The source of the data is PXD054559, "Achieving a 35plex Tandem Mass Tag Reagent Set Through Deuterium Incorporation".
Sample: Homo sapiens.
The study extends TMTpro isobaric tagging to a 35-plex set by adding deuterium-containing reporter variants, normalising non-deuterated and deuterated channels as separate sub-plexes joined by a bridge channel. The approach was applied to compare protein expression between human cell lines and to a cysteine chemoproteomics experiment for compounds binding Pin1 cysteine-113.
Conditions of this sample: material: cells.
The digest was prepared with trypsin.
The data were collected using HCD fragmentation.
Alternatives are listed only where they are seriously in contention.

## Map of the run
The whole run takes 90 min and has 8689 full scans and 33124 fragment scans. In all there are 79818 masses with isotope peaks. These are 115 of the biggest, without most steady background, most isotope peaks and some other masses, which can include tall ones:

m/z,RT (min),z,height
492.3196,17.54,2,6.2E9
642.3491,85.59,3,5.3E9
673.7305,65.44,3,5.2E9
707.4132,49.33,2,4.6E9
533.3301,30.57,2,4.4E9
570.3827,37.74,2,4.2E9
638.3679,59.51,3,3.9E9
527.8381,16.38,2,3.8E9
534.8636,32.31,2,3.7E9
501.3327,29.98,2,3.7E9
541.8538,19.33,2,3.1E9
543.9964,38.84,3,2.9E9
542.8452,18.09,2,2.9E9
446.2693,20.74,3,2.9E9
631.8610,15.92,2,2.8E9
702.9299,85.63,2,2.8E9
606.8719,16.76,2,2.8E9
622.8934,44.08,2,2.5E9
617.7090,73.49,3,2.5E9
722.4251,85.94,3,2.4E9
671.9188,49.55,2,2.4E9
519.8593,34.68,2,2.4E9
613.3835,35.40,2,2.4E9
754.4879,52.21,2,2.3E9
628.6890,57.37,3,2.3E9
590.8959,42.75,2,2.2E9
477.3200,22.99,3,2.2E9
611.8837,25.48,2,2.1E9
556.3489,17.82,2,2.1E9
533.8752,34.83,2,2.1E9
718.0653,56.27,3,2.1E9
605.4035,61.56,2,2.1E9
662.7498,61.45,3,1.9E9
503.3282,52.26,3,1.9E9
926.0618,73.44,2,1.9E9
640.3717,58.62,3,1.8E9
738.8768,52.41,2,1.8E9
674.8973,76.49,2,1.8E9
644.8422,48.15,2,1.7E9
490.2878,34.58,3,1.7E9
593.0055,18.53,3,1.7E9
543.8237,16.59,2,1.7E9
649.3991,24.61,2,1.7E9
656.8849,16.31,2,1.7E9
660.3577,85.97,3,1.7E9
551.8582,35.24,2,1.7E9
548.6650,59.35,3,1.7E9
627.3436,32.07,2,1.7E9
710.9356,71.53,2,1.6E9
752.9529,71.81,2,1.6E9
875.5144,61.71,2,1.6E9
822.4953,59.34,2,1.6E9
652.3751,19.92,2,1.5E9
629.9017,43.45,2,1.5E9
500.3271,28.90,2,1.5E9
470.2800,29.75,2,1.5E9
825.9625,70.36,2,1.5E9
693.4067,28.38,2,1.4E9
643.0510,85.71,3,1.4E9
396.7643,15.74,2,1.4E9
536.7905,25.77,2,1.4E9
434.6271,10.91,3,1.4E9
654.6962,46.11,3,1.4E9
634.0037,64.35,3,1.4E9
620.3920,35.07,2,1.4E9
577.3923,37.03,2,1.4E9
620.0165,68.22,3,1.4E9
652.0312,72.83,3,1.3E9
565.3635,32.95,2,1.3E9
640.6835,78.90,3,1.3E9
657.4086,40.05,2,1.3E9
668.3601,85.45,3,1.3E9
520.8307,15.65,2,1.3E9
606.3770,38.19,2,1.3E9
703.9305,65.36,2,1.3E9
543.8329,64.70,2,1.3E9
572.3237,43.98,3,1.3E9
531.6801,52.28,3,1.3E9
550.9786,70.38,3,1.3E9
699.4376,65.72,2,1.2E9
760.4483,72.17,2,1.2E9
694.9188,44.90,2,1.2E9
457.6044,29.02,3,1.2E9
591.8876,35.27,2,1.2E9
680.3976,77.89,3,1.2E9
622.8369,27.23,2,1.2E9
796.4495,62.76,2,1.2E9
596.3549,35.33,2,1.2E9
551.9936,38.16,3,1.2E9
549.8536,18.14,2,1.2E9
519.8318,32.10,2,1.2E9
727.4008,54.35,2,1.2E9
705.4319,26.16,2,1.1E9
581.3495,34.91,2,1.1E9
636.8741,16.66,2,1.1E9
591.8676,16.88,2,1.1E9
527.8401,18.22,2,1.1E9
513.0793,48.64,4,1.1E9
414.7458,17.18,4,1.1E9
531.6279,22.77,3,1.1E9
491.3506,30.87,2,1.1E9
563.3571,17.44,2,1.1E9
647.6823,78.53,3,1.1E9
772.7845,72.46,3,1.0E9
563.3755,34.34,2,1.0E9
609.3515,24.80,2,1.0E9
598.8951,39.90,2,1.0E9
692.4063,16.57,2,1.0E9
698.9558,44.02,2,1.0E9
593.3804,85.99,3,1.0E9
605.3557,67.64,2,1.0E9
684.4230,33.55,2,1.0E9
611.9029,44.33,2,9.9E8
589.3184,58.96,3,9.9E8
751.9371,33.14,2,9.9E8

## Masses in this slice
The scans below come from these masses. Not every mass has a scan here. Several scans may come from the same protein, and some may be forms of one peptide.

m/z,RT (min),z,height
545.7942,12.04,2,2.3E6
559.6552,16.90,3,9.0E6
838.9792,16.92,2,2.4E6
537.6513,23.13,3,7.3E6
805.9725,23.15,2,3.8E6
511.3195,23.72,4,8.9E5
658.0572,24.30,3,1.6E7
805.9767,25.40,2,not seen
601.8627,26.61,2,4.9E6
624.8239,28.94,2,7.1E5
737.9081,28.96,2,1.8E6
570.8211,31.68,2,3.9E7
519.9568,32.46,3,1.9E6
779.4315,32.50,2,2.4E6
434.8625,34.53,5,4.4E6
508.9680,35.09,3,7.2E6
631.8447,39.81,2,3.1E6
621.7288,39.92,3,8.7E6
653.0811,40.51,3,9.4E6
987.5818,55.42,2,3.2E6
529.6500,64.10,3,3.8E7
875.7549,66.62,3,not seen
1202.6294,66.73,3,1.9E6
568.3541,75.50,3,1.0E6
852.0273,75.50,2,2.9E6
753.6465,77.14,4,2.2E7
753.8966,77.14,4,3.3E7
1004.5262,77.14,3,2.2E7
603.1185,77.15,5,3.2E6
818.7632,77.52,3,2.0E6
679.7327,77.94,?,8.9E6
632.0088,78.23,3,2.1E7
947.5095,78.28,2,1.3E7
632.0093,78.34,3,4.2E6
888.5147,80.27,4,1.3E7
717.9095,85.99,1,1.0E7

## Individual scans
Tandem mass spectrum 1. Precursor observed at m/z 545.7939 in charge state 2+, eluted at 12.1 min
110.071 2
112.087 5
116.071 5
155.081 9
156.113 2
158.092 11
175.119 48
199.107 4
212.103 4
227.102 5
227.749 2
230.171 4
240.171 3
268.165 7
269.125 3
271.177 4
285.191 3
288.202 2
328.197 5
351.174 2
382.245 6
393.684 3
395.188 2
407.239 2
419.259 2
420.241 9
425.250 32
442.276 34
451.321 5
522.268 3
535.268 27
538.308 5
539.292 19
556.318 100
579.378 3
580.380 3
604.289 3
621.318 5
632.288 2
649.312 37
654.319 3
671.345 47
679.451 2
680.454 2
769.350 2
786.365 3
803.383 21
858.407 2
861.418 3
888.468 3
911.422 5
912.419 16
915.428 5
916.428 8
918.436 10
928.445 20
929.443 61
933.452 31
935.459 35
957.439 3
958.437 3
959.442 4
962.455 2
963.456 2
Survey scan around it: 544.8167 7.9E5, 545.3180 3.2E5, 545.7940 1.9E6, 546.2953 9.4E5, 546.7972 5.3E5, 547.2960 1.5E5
Marked peaks:
175.119 → y1
288.202 → y2
442.276 → y4
556.318 → y5
671.345 → y6
420.241 → b1
535.268 → b2
649.312 → b3
803.383 → b5
158.092 → y1-NH3
271.177 → y2-NH3
328.197 → y3-NH3
425.250 → y4-NH3
539.292 → y5-NH3
654.319 → y6-NH3
632.288 → b3-NH3
621.318 → a3
155.081 → int PG
212.103 → int NP
268.165 → int PGL
269.125 → int NPG
112.087 → imm(R-NH3)
Best match: [TMTpro]-DDNPGLR
Confidence: high, 99%

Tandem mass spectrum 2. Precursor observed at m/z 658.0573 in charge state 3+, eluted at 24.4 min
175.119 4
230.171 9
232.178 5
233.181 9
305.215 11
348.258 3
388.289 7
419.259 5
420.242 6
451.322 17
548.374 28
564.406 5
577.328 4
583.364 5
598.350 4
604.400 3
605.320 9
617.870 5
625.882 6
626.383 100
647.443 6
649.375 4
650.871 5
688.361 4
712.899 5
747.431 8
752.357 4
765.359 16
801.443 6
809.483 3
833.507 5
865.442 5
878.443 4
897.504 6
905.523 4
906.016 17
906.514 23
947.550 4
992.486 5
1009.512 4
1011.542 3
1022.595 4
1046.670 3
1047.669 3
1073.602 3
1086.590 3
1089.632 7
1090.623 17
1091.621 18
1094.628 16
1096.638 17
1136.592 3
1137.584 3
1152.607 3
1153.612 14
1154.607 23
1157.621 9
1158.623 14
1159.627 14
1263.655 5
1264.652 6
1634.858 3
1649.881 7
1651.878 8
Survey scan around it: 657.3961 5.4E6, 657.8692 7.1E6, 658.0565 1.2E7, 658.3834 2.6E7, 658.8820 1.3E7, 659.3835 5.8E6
Marked peaks:
451.322 → y1
548.374 → y2
604.400 → y5^2+
420.242 → b1
765.359 → b4
878.443 → b5
992.486 → b6
712.899 → b7^2+
305.215 → cleaved tag
Best match: [TMTpro]-DTEDINK[TMTpro]PK[TMTpro]
Confidence: fairly high, 90%

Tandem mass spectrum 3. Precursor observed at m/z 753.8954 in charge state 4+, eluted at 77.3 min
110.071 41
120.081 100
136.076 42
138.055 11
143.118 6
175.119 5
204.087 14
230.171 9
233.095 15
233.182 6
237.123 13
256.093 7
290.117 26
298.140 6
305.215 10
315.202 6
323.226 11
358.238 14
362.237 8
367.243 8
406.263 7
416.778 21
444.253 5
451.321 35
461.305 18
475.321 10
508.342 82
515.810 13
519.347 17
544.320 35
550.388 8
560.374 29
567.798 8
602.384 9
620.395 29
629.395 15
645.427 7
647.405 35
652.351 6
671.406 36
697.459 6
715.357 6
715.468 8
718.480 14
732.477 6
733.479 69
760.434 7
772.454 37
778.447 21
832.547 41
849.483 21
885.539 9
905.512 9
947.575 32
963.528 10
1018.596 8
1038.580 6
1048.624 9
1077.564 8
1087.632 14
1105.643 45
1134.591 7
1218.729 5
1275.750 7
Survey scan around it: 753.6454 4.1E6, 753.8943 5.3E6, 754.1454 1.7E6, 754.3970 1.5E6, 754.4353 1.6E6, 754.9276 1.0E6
Marked peaks:
451.321 → y1
508.342 → y2
671.406 → y3
772.454 → y4
885.539 → y5
362.237 → b1
461.305 → b2
560.374 → b3
647.405 → b4
778.447 → b5
849.483 → b6
963.528 → b7
1077.564 → b8
1134.591 → b9
629.395 → b4-H2O
760.434 → b5-H2O
290.117 → int SMA
120.081 → imm(F)
136.076 → imm(Y)
305.215 → cleaved tag
Best match: [TMTpro]-GVVSMANNGPNTNGSQFFITYGK[TMTpro] as its M+1 isotope
Confidence: fairly high, 85%
Other candidates: [TMTpro]-GVVSMANNGPNTN[Deamidated]GSQFFITYGK[TMTpro] - very low, 10%

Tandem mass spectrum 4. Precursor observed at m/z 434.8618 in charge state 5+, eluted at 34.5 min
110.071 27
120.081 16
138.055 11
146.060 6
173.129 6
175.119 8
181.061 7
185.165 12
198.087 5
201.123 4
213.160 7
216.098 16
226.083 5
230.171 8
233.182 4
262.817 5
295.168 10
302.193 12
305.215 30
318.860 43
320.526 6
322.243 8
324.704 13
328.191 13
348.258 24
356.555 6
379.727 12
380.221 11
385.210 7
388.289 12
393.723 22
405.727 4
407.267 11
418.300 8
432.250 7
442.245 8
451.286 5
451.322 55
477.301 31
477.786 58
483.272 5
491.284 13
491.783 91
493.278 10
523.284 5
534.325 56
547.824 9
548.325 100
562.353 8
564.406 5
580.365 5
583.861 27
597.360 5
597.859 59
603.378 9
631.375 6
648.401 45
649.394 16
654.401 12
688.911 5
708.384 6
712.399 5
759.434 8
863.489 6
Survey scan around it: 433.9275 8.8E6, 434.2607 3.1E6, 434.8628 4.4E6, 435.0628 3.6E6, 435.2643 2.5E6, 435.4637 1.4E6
Marked peaks:
451.322 → y1
648.401 → y3
324.704 → y3^2+
863.489 → y5
432.250 → y5^2+
493.278 → b2
393.723 → b4^2+
262.817 → b4^3+
442.245 → b5^2+
295.168 → b5^3+
491.783 → b6^2+
328.191 → b6^3+
548.325 → b7^2+
597.859 → b8^2+
654.401 → b9^2+
631.375 → y3-NH3
759.434 → y4-NH3
379.727 → y4-H2O^2+
380.221 → y4-NH3^2+
385.210 → b4-NH3^2+
483.272 → b6-NH3^2+
688.911 → b10-H2O^2+
173.129 → int LS-CO
185.165 → int VL-CO
198.087 → int NT[Dehydrated]
201.123 → int LS
213.160 → int VL
216.098 → int SQ
110.071 → imm(H)
305.215 → cleaved tag
Best match: [TMTpro]-MGHRPVLVLSQNT[Dehydrated]K[TMTpro]
Confidence: fairly high, 85%

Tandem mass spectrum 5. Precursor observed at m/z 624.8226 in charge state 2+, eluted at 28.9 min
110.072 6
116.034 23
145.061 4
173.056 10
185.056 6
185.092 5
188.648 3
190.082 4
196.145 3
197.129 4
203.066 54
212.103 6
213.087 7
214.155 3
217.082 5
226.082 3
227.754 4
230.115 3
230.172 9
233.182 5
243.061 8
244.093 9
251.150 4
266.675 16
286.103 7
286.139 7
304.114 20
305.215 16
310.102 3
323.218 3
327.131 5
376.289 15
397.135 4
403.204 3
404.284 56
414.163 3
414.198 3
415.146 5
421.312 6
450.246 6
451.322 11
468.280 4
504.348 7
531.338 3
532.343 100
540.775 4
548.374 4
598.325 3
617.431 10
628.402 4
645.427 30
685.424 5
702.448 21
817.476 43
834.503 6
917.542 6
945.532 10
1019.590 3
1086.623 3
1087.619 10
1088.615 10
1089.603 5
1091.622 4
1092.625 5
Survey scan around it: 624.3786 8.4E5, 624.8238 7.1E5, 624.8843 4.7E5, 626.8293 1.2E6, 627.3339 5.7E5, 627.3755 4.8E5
Marked peaks: -
Best match: no reliable match

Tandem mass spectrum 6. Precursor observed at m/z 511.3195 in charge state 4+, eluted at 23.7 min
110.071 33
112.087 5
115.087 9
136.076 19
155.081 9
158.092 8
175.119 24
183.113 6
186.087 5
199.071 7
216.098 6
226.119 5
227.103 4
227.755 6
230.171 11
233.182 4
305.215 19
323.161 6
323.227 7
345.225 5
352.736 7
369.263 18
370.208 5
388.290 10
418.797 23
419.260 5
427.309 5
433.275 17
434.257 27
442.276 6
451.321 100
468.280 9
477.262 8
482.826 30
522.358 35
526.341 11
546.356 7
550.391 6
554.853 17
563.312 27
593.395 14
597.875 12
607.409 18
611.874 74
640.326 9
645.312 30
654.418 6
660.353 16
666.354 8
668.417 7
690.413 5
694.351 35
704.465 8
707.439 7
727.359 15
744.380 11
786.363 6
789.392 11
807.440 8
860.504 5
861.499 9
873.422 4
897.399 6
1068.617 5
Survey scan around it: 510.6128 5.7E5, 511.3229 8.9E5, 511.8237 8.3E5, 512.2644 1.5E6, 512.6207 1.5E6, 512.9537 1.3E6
Marked peaks:
451.321 → y1
522.358 → y2
593.395 → y3
707.439 → y4
369.263 → b1^2+
418.797 → b2^2+
482.826 → b3^2+
526.341 → b4^2+
554.853 → b5^2+
611.874 → b6^2+
668.417 → b7^2+
690.413 → y4-NH3
370.208 → int INAA
305.215 → cleaved tag
Best match: [TMTpro]-K[TMTpro]VQSGNINAAK[TMTpro]
Confidence: high, 99%

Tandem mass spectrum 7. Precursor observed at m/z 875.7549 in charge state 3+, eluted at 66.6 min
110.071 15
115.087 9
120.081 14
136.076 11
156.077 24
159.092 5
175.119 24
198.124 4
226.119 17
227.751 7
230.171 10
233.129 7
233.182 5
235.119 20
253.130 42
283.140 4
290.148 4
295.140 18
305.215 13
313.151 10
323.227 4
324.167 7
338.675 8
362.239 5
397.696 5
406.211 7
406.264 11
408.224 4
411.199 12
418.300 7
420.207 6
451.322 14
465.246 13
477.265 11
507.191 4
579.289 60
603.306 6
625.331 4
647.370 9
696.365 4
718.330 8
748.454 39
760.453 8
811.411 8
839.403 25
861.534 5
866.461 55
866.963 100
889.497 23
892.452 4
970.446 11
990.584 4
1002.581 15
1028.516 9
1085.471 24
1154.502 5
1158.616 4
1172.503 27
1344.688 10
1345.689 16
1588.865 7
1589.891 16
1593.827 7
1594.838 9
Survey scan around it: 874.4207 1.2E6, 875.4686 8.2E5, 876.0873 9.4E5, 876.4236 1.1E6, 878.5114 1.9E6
Marked peaks:
156.077 → y1
253.130 → y2
324.167 → y3
411.199 → y4
625.331 → y6
696.365 → y7
1028.516 → y10
465.246 → b1
579.289 → b2
839.403 → b4
970.446 → b5
1085.471 → b6
1172.503 → b7
235.119 → y2-H2O
1154.502 → b7-H2O
811.411 → a4
295.140 → int SPQ-H2O
313.151 → int SPQ
507.191 → int PYMD
110.071 → imm(H)
120.081 → imm(F)
136.076 → imm(Y)
305.215 → cleaved tag
Best match: [TMTpro]-C[Carbamidomethyl]NPYMDSPQSIGFQATISAPH
Confidence: high, 99%

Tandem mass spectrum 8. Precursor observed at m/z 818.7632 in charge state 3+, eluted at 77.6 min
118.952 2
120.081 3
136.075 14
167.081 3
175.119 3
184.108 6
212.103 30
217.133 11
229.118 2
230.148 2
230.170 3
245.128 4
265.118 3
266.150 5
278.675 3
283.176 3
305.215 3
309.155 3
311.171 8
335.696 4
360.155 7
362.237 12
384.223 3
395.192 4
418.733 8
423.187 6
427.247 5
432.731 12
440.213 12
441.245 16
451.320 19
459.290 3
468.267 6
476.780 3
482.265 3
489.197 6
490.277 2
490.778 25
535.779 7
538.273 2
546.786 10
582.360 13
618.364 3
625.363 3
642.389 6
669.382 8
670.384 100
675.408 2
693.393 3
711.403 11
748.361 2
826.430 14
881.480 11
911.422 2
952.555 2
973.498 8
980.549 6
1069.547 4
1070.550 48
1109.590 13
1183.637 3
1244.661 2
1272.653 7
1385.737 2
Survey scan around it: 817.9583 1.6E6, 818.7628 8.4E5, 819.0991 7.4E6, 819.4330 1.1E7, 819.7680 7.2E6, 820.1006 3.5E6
Marked peaks: -
Best match: unknown

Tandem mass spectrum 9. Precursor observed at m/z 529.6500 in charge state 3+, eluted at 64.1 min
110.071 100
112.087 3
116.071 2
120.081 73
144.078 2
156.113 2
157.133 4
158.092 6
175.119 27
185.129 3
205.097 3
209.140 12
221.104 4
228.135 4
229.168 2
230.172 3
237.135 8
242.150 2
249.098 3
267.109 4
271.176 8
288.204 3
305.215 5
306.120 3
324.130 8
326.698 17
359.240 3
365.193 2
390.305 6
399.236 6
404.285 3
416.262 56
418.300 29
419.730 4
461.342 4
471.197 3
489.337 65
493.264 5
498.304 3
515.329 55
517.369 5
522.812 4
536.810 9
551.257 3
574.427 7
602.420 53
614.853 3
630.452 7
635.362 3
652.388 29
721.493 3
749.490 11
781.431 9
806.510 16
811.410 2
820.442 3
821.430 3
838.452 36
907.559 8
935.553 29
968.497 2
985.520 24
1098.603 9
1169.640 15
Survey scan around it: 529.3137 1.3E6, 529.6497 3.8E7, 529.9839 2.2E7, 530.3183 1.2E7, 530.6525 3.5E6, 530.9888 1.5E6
Marked peaks:
175.119 → y1
288.204 → y2
359.240 → y3
416.262 → y4
515.329 → y5
652.388 → y6
326.698 → y6^2+
781.431 → y7
838.452 → y8
419.730 → y8^2+
985.520 → y9
493.264 → y9^2+
1098.603 → y10
1169.640 → y11
418.300 → b1
489.337 → b2
602.420 → b3
749.490 → b4
806.510 → b5
935.553 → b6
536.810 → b7^2+
614.853 → b9^2+
158.092 → y1-NH3
271.176 → y2-NH3
399.236 → y4-NH3
498.304 → y5-NH3
635.362 → y6-NH3
820.442 → y8-H2O
821.430 → y8-NH3
968.497 → y9-NH3
390.305 → a1
461.342 → a2
574.427 → a3
721.493 → a4
907.559 → a6
157.133 → int AL-CO
185.129 → int AL
205.097 → int FG
209.140 → int HV-CO
228.135 → int VGA
237.135 → int HV
242.150 → int GAL
249.098 → int EH-H2O
267.109 → int EH
306.120 → int GEH-H2O
324.130 → int GEH
365.193 → int HVGA
471.197 → int FGEH
110.071 → imm(H)
112.087 → imm(R-NH3)
120.081 → imm(F)
305.215 → cleaved tag
Best match: [TMTpro]-LALFGEHVGALR
Confidence: high, 99%

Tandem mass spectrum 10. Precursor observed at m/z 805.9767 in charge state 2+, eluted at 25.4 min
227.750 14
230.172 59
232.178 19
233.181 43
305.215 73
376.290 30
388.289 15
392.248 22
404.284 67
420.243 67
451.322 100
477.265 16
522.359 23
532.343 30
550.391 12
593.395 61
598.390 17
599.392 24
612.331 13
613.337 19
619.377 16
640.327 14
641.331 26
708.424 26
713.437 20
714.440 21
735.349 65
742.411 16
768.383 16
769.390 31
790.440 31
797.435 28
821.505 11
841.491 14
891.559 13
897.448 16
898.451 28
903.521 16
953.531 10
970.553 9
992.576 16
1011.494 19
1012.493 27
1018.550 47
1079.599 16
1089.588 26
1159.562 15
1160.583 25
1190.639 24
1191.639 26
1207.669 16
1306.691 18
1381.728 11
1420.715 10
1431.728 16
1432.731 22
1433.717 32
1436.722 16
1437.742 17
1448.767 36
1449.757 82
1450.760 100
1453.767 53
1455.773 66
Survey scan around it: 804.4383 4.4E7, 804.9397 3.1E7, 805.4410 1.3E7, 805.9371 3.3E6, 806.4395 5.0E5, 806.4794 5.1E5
Compared with scan 6, the neutral mass is about 431.31 Da lighter. The peaks in common include scan 6's y1, y2 and y3.
Marked peaks:
451.322 → y1
522.359 → y2
593.395 → y3
708.424 → y4
821.505 → y5
992.576 → y7
1079.599 → y8
1207.669 → y9
404.284 → b1
532.343 → b2
619.377 → b3
790.440 → b5
903.521 → b6
1018.550 → b7
1089.588 → b8
1190.639 → y9-NH3
376.290 → a1
305.215 → cleaved tag
1191.639 → y9-NH3 isotope
Best match: [TMTpro]-VQSGNIN[Deamidated]AAK[TMTpro]
Confidence: high, 99%

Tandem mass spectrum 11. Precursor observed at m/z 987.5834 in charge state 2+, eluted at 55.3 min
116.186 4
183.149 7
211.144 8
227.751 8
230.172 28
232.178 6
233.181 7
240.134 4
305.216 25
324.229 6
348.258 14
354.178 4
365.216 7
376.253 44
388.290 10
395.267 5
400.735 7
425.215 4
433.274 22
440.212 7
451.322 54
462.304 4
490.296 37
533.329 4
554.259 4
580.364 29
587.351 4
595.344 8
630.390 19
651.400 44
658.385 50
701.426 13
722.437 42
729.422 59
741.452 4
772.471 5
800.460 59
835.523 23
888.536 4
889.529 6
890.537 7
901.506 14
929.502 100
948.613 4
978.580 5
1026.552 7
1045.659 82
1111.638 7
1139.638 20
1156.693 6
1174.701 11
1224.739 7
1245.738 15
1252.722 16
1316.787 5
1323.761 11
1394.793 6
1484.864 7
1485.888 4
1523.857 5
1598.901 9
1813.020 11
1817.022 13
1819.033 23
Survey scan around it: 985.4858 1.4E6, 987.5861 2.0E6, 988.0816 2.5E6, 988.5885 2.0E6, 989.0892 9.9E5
Marked peaks:
451.322 → y1
580.364 → y2
651.400 → y3
722.437 → y4
835.523 → y5
948.613 → y6
1045.659 → y7
1174.701 → y8
1245.738 → y9
1316.787 → y10
1484.864 → y12
1598.901 → y14
376.253 → b1
433.274 → b2
490.296 → b3
587.351 → b4
658.385 → b5
729.422 → b6
800.460 → b7
929.502 → b8
1026.552 → b9
1139.638 → b10
1252.722 → b11
1323.761 → b12
1394.793 → b13
1156.693 → y8-H2O
348.258 → a1
462.304 → a3
630.390 → a5
701.426 → a6
901.506 → a8
1111.638 → a10
978.580 → precursor-H2O^2+
183.149 → int PL-CO
211.144 → int PL
240.134 → int PAA
324.229 → int PLL
395.267 → int PLLA
440.212 → int PAAAE
595.344 → int PLLAAE
305.216 → cleaved tag
Best match: [TMTpro]-AGGPAAAEPLLAAEK[TMTpro]
Confidence: high, 99%

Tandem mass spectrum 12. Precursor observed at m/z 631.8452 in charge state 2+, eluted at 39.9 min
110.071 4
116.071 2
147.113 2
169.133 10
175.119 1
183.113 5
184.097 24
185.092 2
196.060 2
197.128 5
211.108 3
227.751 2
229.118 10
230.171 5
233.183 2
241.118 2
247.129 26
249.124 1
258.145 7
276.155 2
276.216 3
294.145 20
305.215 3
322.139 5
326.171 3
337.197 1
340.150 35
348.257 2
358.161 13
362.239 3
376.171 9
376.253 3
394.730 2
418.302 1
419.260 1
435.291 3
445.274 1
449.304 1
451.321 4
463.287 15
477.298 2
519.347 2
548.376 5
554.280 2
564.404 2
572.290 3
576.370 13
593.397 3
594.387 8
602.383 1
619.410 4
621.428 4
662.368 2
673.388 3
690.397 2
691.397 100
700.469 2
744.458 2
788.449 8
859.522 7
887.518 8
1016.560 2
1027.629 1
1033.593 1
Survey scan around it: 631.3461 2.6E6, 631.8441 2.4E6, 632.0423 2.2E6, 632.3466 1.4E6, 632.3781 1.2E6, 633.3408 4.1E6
Marked peaks:
175.119 → y1
572.290 → y5
376.253 → b1
477.298 → b2
576.370 → b3
691.397 → b4
788.449 → b5
673.388 → b4-H2O
348.257 → a1
449.304 → a2
548.376 → a3
305.215 → cleaved tag
Best match: [TMTpro]-ATVDPGGWR
Confidence: low, 50%

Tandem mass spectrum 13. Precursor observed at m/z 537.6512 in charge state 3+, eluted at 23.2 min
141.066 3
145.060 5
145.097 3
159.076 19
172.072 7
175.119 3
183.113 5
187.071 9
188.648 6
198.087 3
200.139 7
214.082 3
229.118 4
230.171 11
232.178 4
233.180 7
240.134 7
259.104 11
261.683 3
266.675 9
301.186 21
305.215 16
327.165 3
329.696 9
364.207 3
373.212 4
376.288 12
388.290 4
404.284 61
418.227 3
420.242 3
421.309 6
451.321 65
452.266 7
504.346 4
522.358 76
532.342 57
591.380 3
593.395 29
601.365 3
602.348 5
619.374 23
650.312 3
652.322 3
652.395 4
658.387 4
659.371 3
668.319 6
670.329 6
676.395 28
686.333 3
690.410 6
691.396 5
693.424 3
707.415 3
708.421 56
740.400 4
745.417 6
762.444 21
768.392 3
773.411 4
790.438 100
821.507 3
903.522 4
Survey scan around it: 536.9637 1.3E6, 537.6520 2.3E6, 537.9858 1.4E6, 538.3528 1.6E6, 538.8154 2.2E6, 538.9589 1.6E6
The same neutral mass as scan 10, at another charge, but 2 min earlier. The peaks in common include that scan's b3, b5, b6, y1, y2, y3, y4 and y5.
Marked peaks:
451.321 → y1
522.358 → y2
261.683 → y2^2+
593.395 → y3
708.421 → y4
821.507 → y5
404.284 → b1
532.342 → b2
619.374 → b3
676.395 → b4
790.438 → b5
903.522 → b6
690.410 → y4-H2O
691.396 → y4-NH3
601.365 → b3-H2O
602.348 → b3-NH3
658.387 → b4-H2O
659.371 → b4-NH3
773.411 → b5-NH3
376.288 → a1
504.346 → a2
591.380 → a3
762.444 → a5
145.060 → int SG
159.076 → int N[Deamidated]A-CO
172.072 → int GN
187.071 → int N[Deamidated]A
229.118 → int IN[Deamidated]
259.104 → int SGN
305.215 → cleaved tag
Best match: [TMTpro]-VQSGNIN[Deamidated]AAK[TMTpro]
Confidence: high, 99%

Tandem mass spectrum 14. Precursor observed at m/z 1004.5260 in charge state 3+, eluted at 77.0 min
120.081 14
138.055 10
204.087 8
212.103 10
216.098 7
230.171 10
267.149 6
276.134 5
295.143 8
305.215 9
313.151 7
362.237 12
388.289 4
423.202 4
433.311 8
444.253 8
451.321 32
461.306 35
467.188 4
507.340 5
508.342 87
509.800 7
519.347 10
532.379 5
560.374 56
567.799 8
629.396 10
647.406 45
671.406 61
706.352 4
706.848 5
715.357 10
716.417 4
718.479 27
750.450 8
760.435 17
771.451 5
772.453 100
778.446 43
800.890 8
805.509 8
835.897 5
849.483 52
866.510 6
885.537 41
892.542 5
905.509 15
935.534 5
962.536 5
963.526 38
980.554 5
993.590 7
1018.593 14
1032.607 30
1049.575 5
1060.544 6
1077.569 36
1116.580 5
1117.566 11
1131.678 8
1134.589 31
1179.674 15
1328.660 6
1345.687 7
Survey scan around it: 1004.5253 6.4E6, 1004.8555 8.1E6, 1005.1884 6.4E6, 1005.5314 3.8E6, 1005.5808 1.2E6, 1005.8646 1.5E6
Marked peaks:
451.321 → y1
508.342 → y2
671.406 → y3
772.453 → y4
885.537 → y5
1032.607 → y6
1179.674 → y7
1117.566 → y18^2+
362.237 → b1
461.306 → b2
560.374 → b3
647.406 → b4
778.446 → b5
849.483 → b6
963.526 → b7
1077.569 → b8
1134.589 → b9
1345.687 → b11
629.396 → b4-H2O
760.435 → b5-H2O
1060.544 → b8-NH3
1116.580 → b9-H2O
1328.660 → b11-NH3
433.311 → a2
532.379 → a3
750.450 → a5
935.534 → a7
1049.575 → a8
212.103 → int PN
216.098 → int NT
267.149 → int FF-CO
276.134 → int QF
295.143 → int FF
313.151 → int PNT
423.202 → int QFF
120.081 → imm(F)
305.215 → cleaved tag
Best match: [TMTpro]-GVVSMANNGPNTNGSQFFITYGK[TMTpro]
Confidence: high, 99%

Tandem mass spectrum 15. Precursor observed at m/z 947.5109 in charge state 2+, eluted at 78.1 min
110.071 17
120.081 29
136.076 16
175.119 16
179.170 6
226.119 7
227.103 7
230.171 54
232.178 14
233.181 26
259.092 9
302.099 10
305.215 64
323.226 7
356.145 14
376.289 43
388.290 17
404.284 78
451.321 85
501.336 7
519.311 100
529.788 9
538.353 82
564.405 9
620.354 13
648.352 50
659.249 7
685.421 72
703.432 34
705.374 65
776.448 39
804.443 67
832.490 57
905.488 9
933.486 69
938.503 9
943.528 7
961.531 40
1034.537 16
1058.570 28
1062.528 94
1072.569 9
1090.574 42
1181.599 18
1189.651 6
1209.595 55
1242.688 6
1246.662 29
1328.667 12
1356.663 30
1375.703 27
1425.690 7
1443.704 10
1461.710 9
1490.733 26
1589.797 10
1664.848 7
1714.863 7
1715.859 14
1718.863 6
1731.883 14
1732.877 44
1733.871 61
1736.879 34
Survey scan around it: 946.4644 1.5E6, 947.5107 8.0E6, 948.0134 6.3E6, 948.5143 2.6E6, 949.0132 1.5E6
Marked peaks:
451.321 → y1
538.353 → y2
685.421 → y3
832.490 → y4
961.531 → y5
1090.574 → y6
1189.651 → y7
1246.662 → y8
1375.703 → y9
1490.733 → y10
404.284 → b1
519.311 → b2
648.352 → b3
705.374 → b4
804.443 → b5
933.486 → b6
1062.528 → b7
1209.595 → b8
1356.663 → b9
1443.704 → b10
943.528 → y5-H2O
1072.569 → y6-H2O
1425.690 → b10-H2O
376.289 → a1
620.354 → a3
776.448 → a5
905.488 → a6
1034.537 → a7
1181.599 → a8
1328.667 → a9
938.503 → precursor-H2O^2+
259.092 → int EE
302.099 → int DEG
120.081 → imm(F)
305.215 → cleaved tag
Best match: [TMTpro]-VDEGVEEFFSK[TMTpro]
Confidence: high, 99%

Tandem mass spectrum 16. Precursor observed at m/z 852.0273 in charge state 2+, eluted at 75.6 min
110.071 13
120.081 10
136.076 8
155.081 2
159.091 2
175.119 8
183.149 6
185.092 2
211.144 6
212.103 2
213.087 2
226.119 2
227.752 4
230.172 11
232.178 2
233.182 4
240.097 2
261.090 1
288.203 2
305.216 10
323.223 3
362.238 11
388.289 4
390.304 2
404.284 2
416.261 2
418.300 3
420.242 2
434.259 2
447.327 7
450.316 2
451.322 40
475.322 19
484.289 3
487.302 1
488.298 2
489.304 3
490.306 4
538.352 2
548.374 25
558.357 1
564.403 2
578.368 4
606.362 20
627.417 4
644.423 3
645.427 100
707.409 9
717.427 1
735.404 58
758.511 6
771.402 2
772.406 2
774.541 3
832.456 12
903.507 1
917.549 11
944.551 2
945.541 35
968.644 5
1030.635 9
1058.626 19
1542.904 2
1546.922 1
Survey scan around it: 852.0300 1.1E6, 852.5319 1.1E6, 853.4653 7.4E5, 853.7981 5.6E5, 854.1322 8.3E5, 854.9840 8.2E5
Marked peaks:
451.322 → y1
548.374 → y2
645.427 → y3
758.511 → y4
968.644 → y6
362.238 → b1
475.322 → b2
606.362 → b3
735.404 → b4
832.456 → b5
945.541 → b6
1058.626 → b7
627.417 → y3-H2O
447.327 → a2
578.368 → a3
707.409 → a4
917.549 → a6
1030.635 → a7
183.149 → int PL-CO
211.144 → int PL
261.090 → int ME
305.216 → cleaved tag
Best match: [TMTpro]-GLMEPLLPPK[TMTpro]
Confidence: high, 99%

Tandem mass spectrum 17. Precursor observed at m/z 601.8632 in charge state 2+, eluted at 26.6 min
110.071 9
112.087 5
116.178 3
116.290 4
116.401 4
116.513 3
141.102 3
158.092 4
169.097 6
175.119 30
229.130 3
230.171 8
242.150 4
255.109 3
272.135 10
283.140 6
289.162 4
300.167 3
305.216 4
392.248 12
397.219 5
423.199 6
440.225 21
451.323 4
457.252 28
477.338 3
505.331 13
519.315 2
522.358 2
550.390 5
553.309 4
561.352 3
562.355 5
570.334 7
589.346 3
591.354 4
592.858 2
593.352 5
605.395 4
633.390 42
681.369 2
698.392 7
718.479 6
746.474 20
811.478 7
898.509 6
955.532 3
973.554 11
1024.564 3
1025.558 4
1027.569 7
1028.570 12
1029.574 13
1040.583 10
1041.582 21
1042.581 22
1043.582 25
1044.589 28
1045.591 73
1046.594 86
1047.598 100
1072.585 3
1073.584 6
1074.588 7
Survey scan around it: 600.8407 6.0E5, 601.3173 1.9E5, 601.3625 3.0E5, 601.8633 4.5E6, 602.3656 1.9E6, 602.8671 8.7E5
Marked peaks:
175.119 → y1
289.162 → y2
457.252 → y4
229.130 → y4^2+
570.334 → y5
698.392 → y6
811.478 → y7
392.248 → b1
505.331 → b2
633.390 → b3
746.474 → b4
158.092 → y1-NH3
272.135 → y2-NH3
440.225 → y4-NH3
553.309 → y5-NH3
681.369 → y6-NH3
477.338 → a2
605.395 → a3
718.479 → a4
592.858 → precursor-H2O^2+
593.352 → precursor-NH3^2+
283.140 → int PAN
112.087 → imm(R-NH3)
305.216 → cleaved tag
Best match: [TMTpro]-SIQIPANR
Confidence: high, 99%

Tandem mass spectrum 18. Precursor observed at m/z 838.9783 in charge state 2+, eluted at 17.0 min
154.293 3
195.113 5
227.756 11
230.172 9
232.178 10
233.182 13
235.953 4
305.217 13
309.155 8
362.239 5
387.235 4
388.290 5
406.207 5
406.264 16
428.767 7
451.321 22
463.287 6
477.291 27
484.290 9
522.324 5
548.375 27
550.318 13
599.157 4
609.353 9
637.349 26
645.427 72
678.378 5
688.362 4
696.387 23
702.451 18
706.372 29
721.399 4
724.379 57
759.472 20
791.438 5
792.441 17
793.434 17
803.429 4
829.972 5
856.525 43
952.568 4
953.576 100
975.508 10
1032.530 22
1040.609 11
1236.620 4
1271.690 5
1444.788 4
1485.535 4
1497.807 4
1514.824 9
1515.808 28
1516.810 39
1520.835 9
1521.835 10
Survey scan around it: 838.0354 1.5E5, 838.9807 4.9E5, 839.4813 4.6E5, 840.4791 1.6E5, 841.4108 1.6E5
Marked peaks:
451.321 → y1
548.375 → y2
645.427 → y3
702.451 → y4
759.472 → y5
856.525 → y6
428.767 → y6^2+
953.576 → y7
477.291 → y7^2+
1040.609 → y8
1271.690 → y11
406.264 → b1
463.287 → b2
550.318 → b3
637.349 → b4
724.379 → b5
975.508 → b8
1032.530 → b9
706.372 → b5-H2O
803.429 → b6-H2O
522.324 → a3
609.353 → a4
696.387 → a5
829.972 → precursor-H2O^2+
195.113 → int PP
309.155 → int PPGG
406.207 → int PPGGP
305.217 → cleaved tag
Best match: [TMTpro]-TGSSSPPGGPPK[TMTpro]
Confidence: high, 99%

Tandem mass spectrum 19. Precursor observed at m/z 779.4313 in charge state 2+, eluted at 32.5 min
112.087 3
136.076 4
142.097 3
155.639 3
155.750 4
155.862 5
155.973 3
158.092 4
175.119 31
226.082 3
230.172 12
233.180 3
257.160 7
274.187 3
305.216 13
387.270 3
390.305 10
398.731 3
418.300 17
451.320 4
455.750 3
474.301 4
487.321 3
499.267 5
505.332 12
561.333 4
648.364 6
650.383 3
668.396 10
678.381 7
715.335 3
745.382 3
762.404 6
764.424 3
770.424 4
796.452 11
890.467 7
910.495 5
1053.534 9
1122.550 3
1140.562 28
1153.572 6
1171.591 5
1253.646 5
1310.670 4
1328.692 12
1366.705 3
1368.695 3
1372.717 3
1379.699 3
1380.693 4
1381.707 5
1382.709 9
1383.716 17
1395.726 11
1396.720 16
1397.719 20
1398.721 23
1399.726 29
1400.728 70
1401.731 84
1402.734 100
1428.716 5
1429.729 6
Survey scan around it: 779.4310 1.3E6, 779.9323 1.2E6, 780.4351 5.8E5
Marked peaks:
175.119 → y1
274.187 → y2
387.270 → y3
474.301 → y4
561.333 → y5
648.364 → y6
762.404 → y7
890.467 → y8
1053.534 → y9
1140.562 → y10
418.300 → b1
505.332 → b2
668.396 → b3
796.452 → b4
910.495 → b5
1171.591 → b8
158.092 → y1-NH3
257.160 → y2-NH3
745.382 → y7-NH3
1122.550 → y10-H2O
487.321 → b2-H2O
650.383 → b3-H2O
1153.572 → b8-H2O
1366.705 → b10-NH3
390.305 → a1
770.424 → precursor-H2O^2+
112.087 → imm(R-NH3)
136.076 → imm(Y)
305.216 → cleaved tag
Best match: [TMTpro]-LSYQNSSSIVR
Confidence: high, 99%

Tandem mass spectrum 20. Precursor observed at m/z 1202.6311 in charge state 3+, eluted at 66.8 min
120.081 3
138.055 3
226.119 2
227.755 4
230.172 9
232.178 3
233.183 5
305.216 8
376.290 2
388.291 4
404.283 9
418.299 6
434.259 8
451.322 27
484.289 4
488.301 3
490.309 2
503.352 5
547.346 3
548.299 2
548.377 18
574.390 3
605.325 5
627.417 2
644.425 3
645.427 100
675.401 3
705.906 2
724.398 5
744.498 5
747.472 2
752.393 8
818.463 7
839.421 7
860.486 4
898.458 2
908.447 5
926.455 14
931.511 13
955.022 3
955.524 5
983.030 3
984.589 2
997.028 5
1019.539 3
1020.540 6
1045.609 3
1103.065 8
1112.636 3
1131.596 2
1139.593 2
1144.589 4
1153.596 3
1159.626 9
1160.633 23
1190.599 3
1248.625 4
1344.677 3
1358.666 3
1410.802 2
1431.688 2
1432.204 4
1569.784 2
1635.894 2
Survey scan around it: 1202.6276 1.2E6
Marked peaks:
451.322 → y1
548.377 → y2
645.427 → y3
744.498 → y4
434.259 → b1
548.299 → b2
605.325 → b3
752.393 → b4
839.421 → b5
926.455 → b6
1248.625 → b9
955.022 → b12^2+
1019.539 → b13^2+
627.417 → y3-H2O
908.447 → b6-H2O
1344.677 → b10-NH3
724.398 → a4
898.458 → a6
226.119 → int PQ
120.081 → imm(F)
305.216 → cleaved tag
955.524 → b12^2+ isotope
Best match: [TMTpro]-ENGFSSPPQIK[TMTpro]DEPEDDGYFVPPK[TMTpro] as its M+1 isotope
Confidence: high, 99%

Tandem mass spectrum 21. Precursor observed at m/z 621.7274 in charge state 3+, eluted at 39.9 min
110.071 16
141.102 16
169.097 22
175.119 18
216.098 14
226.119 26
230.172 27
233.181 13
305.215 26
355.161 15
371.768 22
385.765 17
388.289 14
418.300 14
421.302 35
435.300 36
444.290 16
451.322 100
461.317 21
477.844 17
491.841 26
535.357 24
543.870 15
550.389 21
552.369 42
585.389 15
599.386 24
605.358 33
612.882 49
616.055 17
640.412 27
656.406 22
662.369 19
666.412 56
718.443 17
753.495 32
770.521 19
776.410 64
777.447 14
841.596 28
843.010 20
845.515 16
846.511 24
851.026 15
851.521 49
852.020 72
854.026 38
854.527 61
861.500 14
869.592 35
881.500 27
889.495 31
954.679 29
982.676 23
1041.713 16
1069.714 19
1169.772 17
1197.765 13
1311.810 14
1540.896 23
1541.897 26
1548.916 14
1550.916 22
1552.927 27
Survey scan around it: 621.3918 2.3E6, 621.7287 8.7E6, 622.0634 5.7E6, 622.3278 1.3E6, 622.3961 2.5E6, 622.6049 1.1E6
Marked peaks:
451.322 → y1
552.369 → y2
666.412 → y3
881.500 → y5
461.317 → b1
770.521 → b4
385.765 → b4^2+
869.592 → b5
435.300 → b5^2+
982.676 → b6
491.841 → b6^2+
1069.714 → b7
535.357 → b7^2+
1197.765 → b8
599.386 → b8^2+
1311.810 → b9
656.406 → b9^2+
777.447 → y4-NH3
640.412 → b3-NH3
753.495 → b4-NH3
841.596 → a5
954.679 → a6
1041.713 → a7
1169.772 → a8
616.055 → precursor-NH3^3+
305.215 → cleaved tag
Best match: [TMTpro]-RPVLVLSQNTK[TMTpro]
Confidence: high, 99%

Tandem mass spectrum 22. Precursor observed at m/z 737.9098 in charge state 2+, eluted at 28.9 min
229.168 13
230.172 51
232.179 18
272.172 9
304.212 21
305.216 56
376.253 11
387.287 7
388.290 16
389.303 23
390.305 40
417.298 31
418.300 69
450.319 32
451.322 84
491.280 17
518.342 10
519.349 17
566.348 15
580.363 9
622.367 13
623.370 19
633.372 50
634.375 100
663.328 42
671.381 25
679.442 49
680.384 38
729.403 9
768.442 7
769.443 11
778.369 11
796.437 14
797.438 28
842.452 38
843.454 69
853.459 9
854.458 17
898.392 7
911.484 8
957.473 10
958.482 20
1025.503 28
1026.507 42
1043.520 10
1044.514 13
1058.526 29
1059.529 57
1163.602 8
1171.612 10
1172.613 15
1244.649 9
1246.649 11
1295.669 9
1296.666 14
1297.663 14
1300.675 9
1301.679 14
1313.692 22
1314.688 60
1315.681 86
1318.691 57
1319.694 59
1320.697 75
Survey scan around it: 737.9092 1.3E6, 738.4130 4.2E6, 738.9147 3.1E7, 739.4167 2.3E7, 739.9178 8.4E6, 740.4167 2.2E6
Marked peaks: -
Best match: no confident match

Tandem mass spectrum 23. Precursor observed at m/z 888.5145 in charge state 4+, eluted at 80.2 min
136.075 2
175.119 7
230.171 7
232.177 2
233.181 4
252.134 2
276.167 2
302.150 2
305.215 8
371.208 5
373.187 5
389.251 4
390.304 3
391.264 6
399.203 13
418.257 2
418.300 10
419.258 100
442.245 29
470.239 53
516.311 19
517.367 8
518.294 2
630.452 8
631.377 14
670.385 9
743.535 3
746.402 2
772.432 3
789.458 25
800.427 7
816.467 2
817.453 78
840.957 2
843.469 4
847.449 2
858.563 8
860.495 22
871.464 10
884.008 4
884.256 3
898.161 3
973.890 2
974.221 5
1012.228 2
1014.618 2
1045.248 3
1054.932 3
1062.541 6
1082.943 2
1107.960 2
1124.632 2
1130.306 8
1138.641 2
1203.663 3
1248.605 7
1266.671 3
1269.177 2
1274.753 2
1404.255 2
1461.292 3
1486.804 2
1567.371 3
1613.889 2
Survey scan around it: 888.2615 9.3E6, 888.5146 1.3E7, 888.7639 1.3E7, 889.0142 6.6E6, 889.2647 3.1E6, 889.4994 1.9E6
Marked peaks:
175.119 → y1
276.167 → y2
389.251 → y3
518.294 → y4
631.377 → y5
746.402 → y6
847.449 → y7
1062.541 → y9
1248.605 → y11
840.957 → y12^2+
1138.641 → y14^2+
898.161 → y18^3+
1404.255 → y19^2+
418.300 → b1
517.367 → b2
630.452 → b3
743.535 → b4
858.563 → b5
1274.753 → b9
973.890 → b18^3+
1014.618 → b7-H2O
390.304 → a1
884.008 → precursor-NH3^4+
136.075 → imm(Y)
305.215 → cleaved tag
884.256 → precursor-NH3^4+ isotope
974.221 → b18^3+ isotope
Best match: [TMTpro]-IVLLDSSLEYK[TMTpro]K[TMTpro]GESQTDIEITR as its M+1 isotope
Confidence: high, 99%

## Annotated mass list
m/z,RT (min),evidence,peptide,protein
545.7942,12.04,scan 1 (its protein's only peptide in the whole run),[TMTpro]-DDNPGLR,RCL1 (rests on one peptide)
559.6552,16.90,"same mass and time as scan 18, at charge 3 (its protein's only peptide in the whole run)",[TMTpro]-TGSSSPPGGPPK[TMTpro],PXN (or a close relative) (rests on one peptide)
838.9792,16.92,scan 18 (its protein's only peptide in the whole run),[TMTpro]-TGSSSPPGGPPK[TMTpro],PXN (or a close relative) (rests on one peptide)
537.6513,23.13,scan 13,[TMTpro]-VQSGNIN[Deamidated]AAK[TMTpro],CCT3
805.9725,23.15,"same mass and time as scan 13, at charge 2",[TMTpro]-VQSGNIN[Deamidated]AAK[TMTpro],CCT3
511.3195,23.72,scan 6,[TMTpro]-K[TMTpro]VQSGNINAAK[TMTpro],CCT3
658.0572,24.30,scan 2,[TMTpro]-DTEDINK[TMTpro]PK[TMTpro],NOC3L
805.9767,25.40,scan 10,[TMTpro]-VQSGNIN[Deamidated]AAK[TMTpro],CCT3
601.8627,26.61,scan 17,[TMTpro]-SIQIPANR,DENND4A
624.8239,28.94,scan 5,unlabelled,-
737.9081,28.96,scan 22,unlabelled,-
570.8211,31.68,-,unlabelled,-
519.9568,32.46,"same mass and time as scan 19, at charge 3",[TMTpro]-LSYQNSSSIVR,DENND4A
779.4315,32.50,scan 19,[TMTpro]-LSYQNSSSIVR,DENND4A
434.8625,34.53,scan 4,[TMTpro]-MGHRPVLVLSQNT[Dehydrated]K[TMTpro],CCT3
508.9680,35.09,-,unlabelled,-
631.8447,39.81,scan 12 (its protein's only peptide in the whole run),[TMTpro]-ATVDPGGWR (only a guess),"CCDC33, if the peptide is right (rests on one peptide)"
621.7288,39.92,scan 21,[TMTpro]-RPVLVLSQNTK[TMTpro],CCT3
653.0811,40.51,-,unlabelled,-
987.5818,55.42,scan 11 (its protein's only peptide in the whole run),[TMTpro]-AGGPAAAEPLLAAEK[TMTpro],SFT2D3 (rests on one peptide)
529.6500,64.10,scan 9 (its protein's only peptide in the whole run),[TMTpro]-LALFGEHVGALR,RPAP1 (rests on one peptide)
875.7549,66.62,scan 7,[TMTpro]-C[Carbamidomethyl]NPYMDSPQSIGFQATISAPH,PCMT1
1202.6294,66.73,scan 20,[TMTpro]-ENGFSSPPQIK[TMTpro]DEPEDDGYFVPPK[TMTpro] as its M+1 isotope,TOP1
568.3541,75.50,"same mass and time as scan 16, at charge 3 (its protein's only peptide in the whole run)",[TMTpro]-GLMEPLLPPK[TMTpro],QPCTL (rests on one peptide)
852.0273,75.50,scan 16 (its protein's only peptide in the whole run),[TMTpro]-GLMEPLLPPK[TMTpro],QPCTL (rests on one peptide)
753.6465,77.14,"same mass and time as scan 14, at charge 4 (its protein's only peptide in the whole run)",[TMTpro]-GVVSMANNGPNTNGSQFFITYGK[TMTpro],PPIL3 (rests on one peptide)
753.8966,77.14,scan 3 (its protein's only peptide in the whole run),[TMTpro]-GVVSMANNGPNTNGSQFFITYGK[TMTpro] as its M+1 isotope,PPIL3 (rests on one peptide)
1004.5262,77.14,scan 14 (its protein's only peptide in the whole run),[TMTpro]-GVVSMANNGPNTNGSQFFITYGK[TMTpro],PPIL3 (rests on one peptide)
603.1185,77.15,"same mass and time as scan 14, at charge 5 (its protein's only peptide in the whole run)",[TMTpro]-GVVSMANNGPNTNGSQFFITYGK[TMTpro],PPIL3 (rests on one peptide)
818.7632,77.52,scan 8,unlabelled,-
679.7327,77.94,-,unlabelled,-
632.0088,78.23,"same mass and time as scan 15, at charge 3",[TMTpro]-VDEGVEEFFSK[TMTpro],CARMIL2
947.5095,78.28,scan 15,[TMTpro]-VDEGVEEFFSK[TMTpro],CARMIL2
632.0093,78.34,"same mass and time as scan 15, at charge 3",[TMTpro]-VDEGVEEFFSK[TMTpro],CARMIL2
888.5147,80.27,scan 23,[TMTpro]-IVLLDSSLEYK[TMTpro]K[TMTpro]GESQTDIEITR as its M+1 isotope,CCT3
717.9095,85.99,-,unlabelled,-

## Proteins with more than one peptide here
- Scans 4, 6, 10, 13, 21 and 23: 5 peptides of T-complex protein 1 subunit gamma (CCT3, P49368). These scans cover residues 2-15, 21-31 and 238-260 of its 545 residues.
- Scans 17 and 19: 2 peptides of C-myc promoter-binding protein (DENND4A, Q7Z401). These scans cover residues 956-966 and 1564-1571 of its 1863 residues.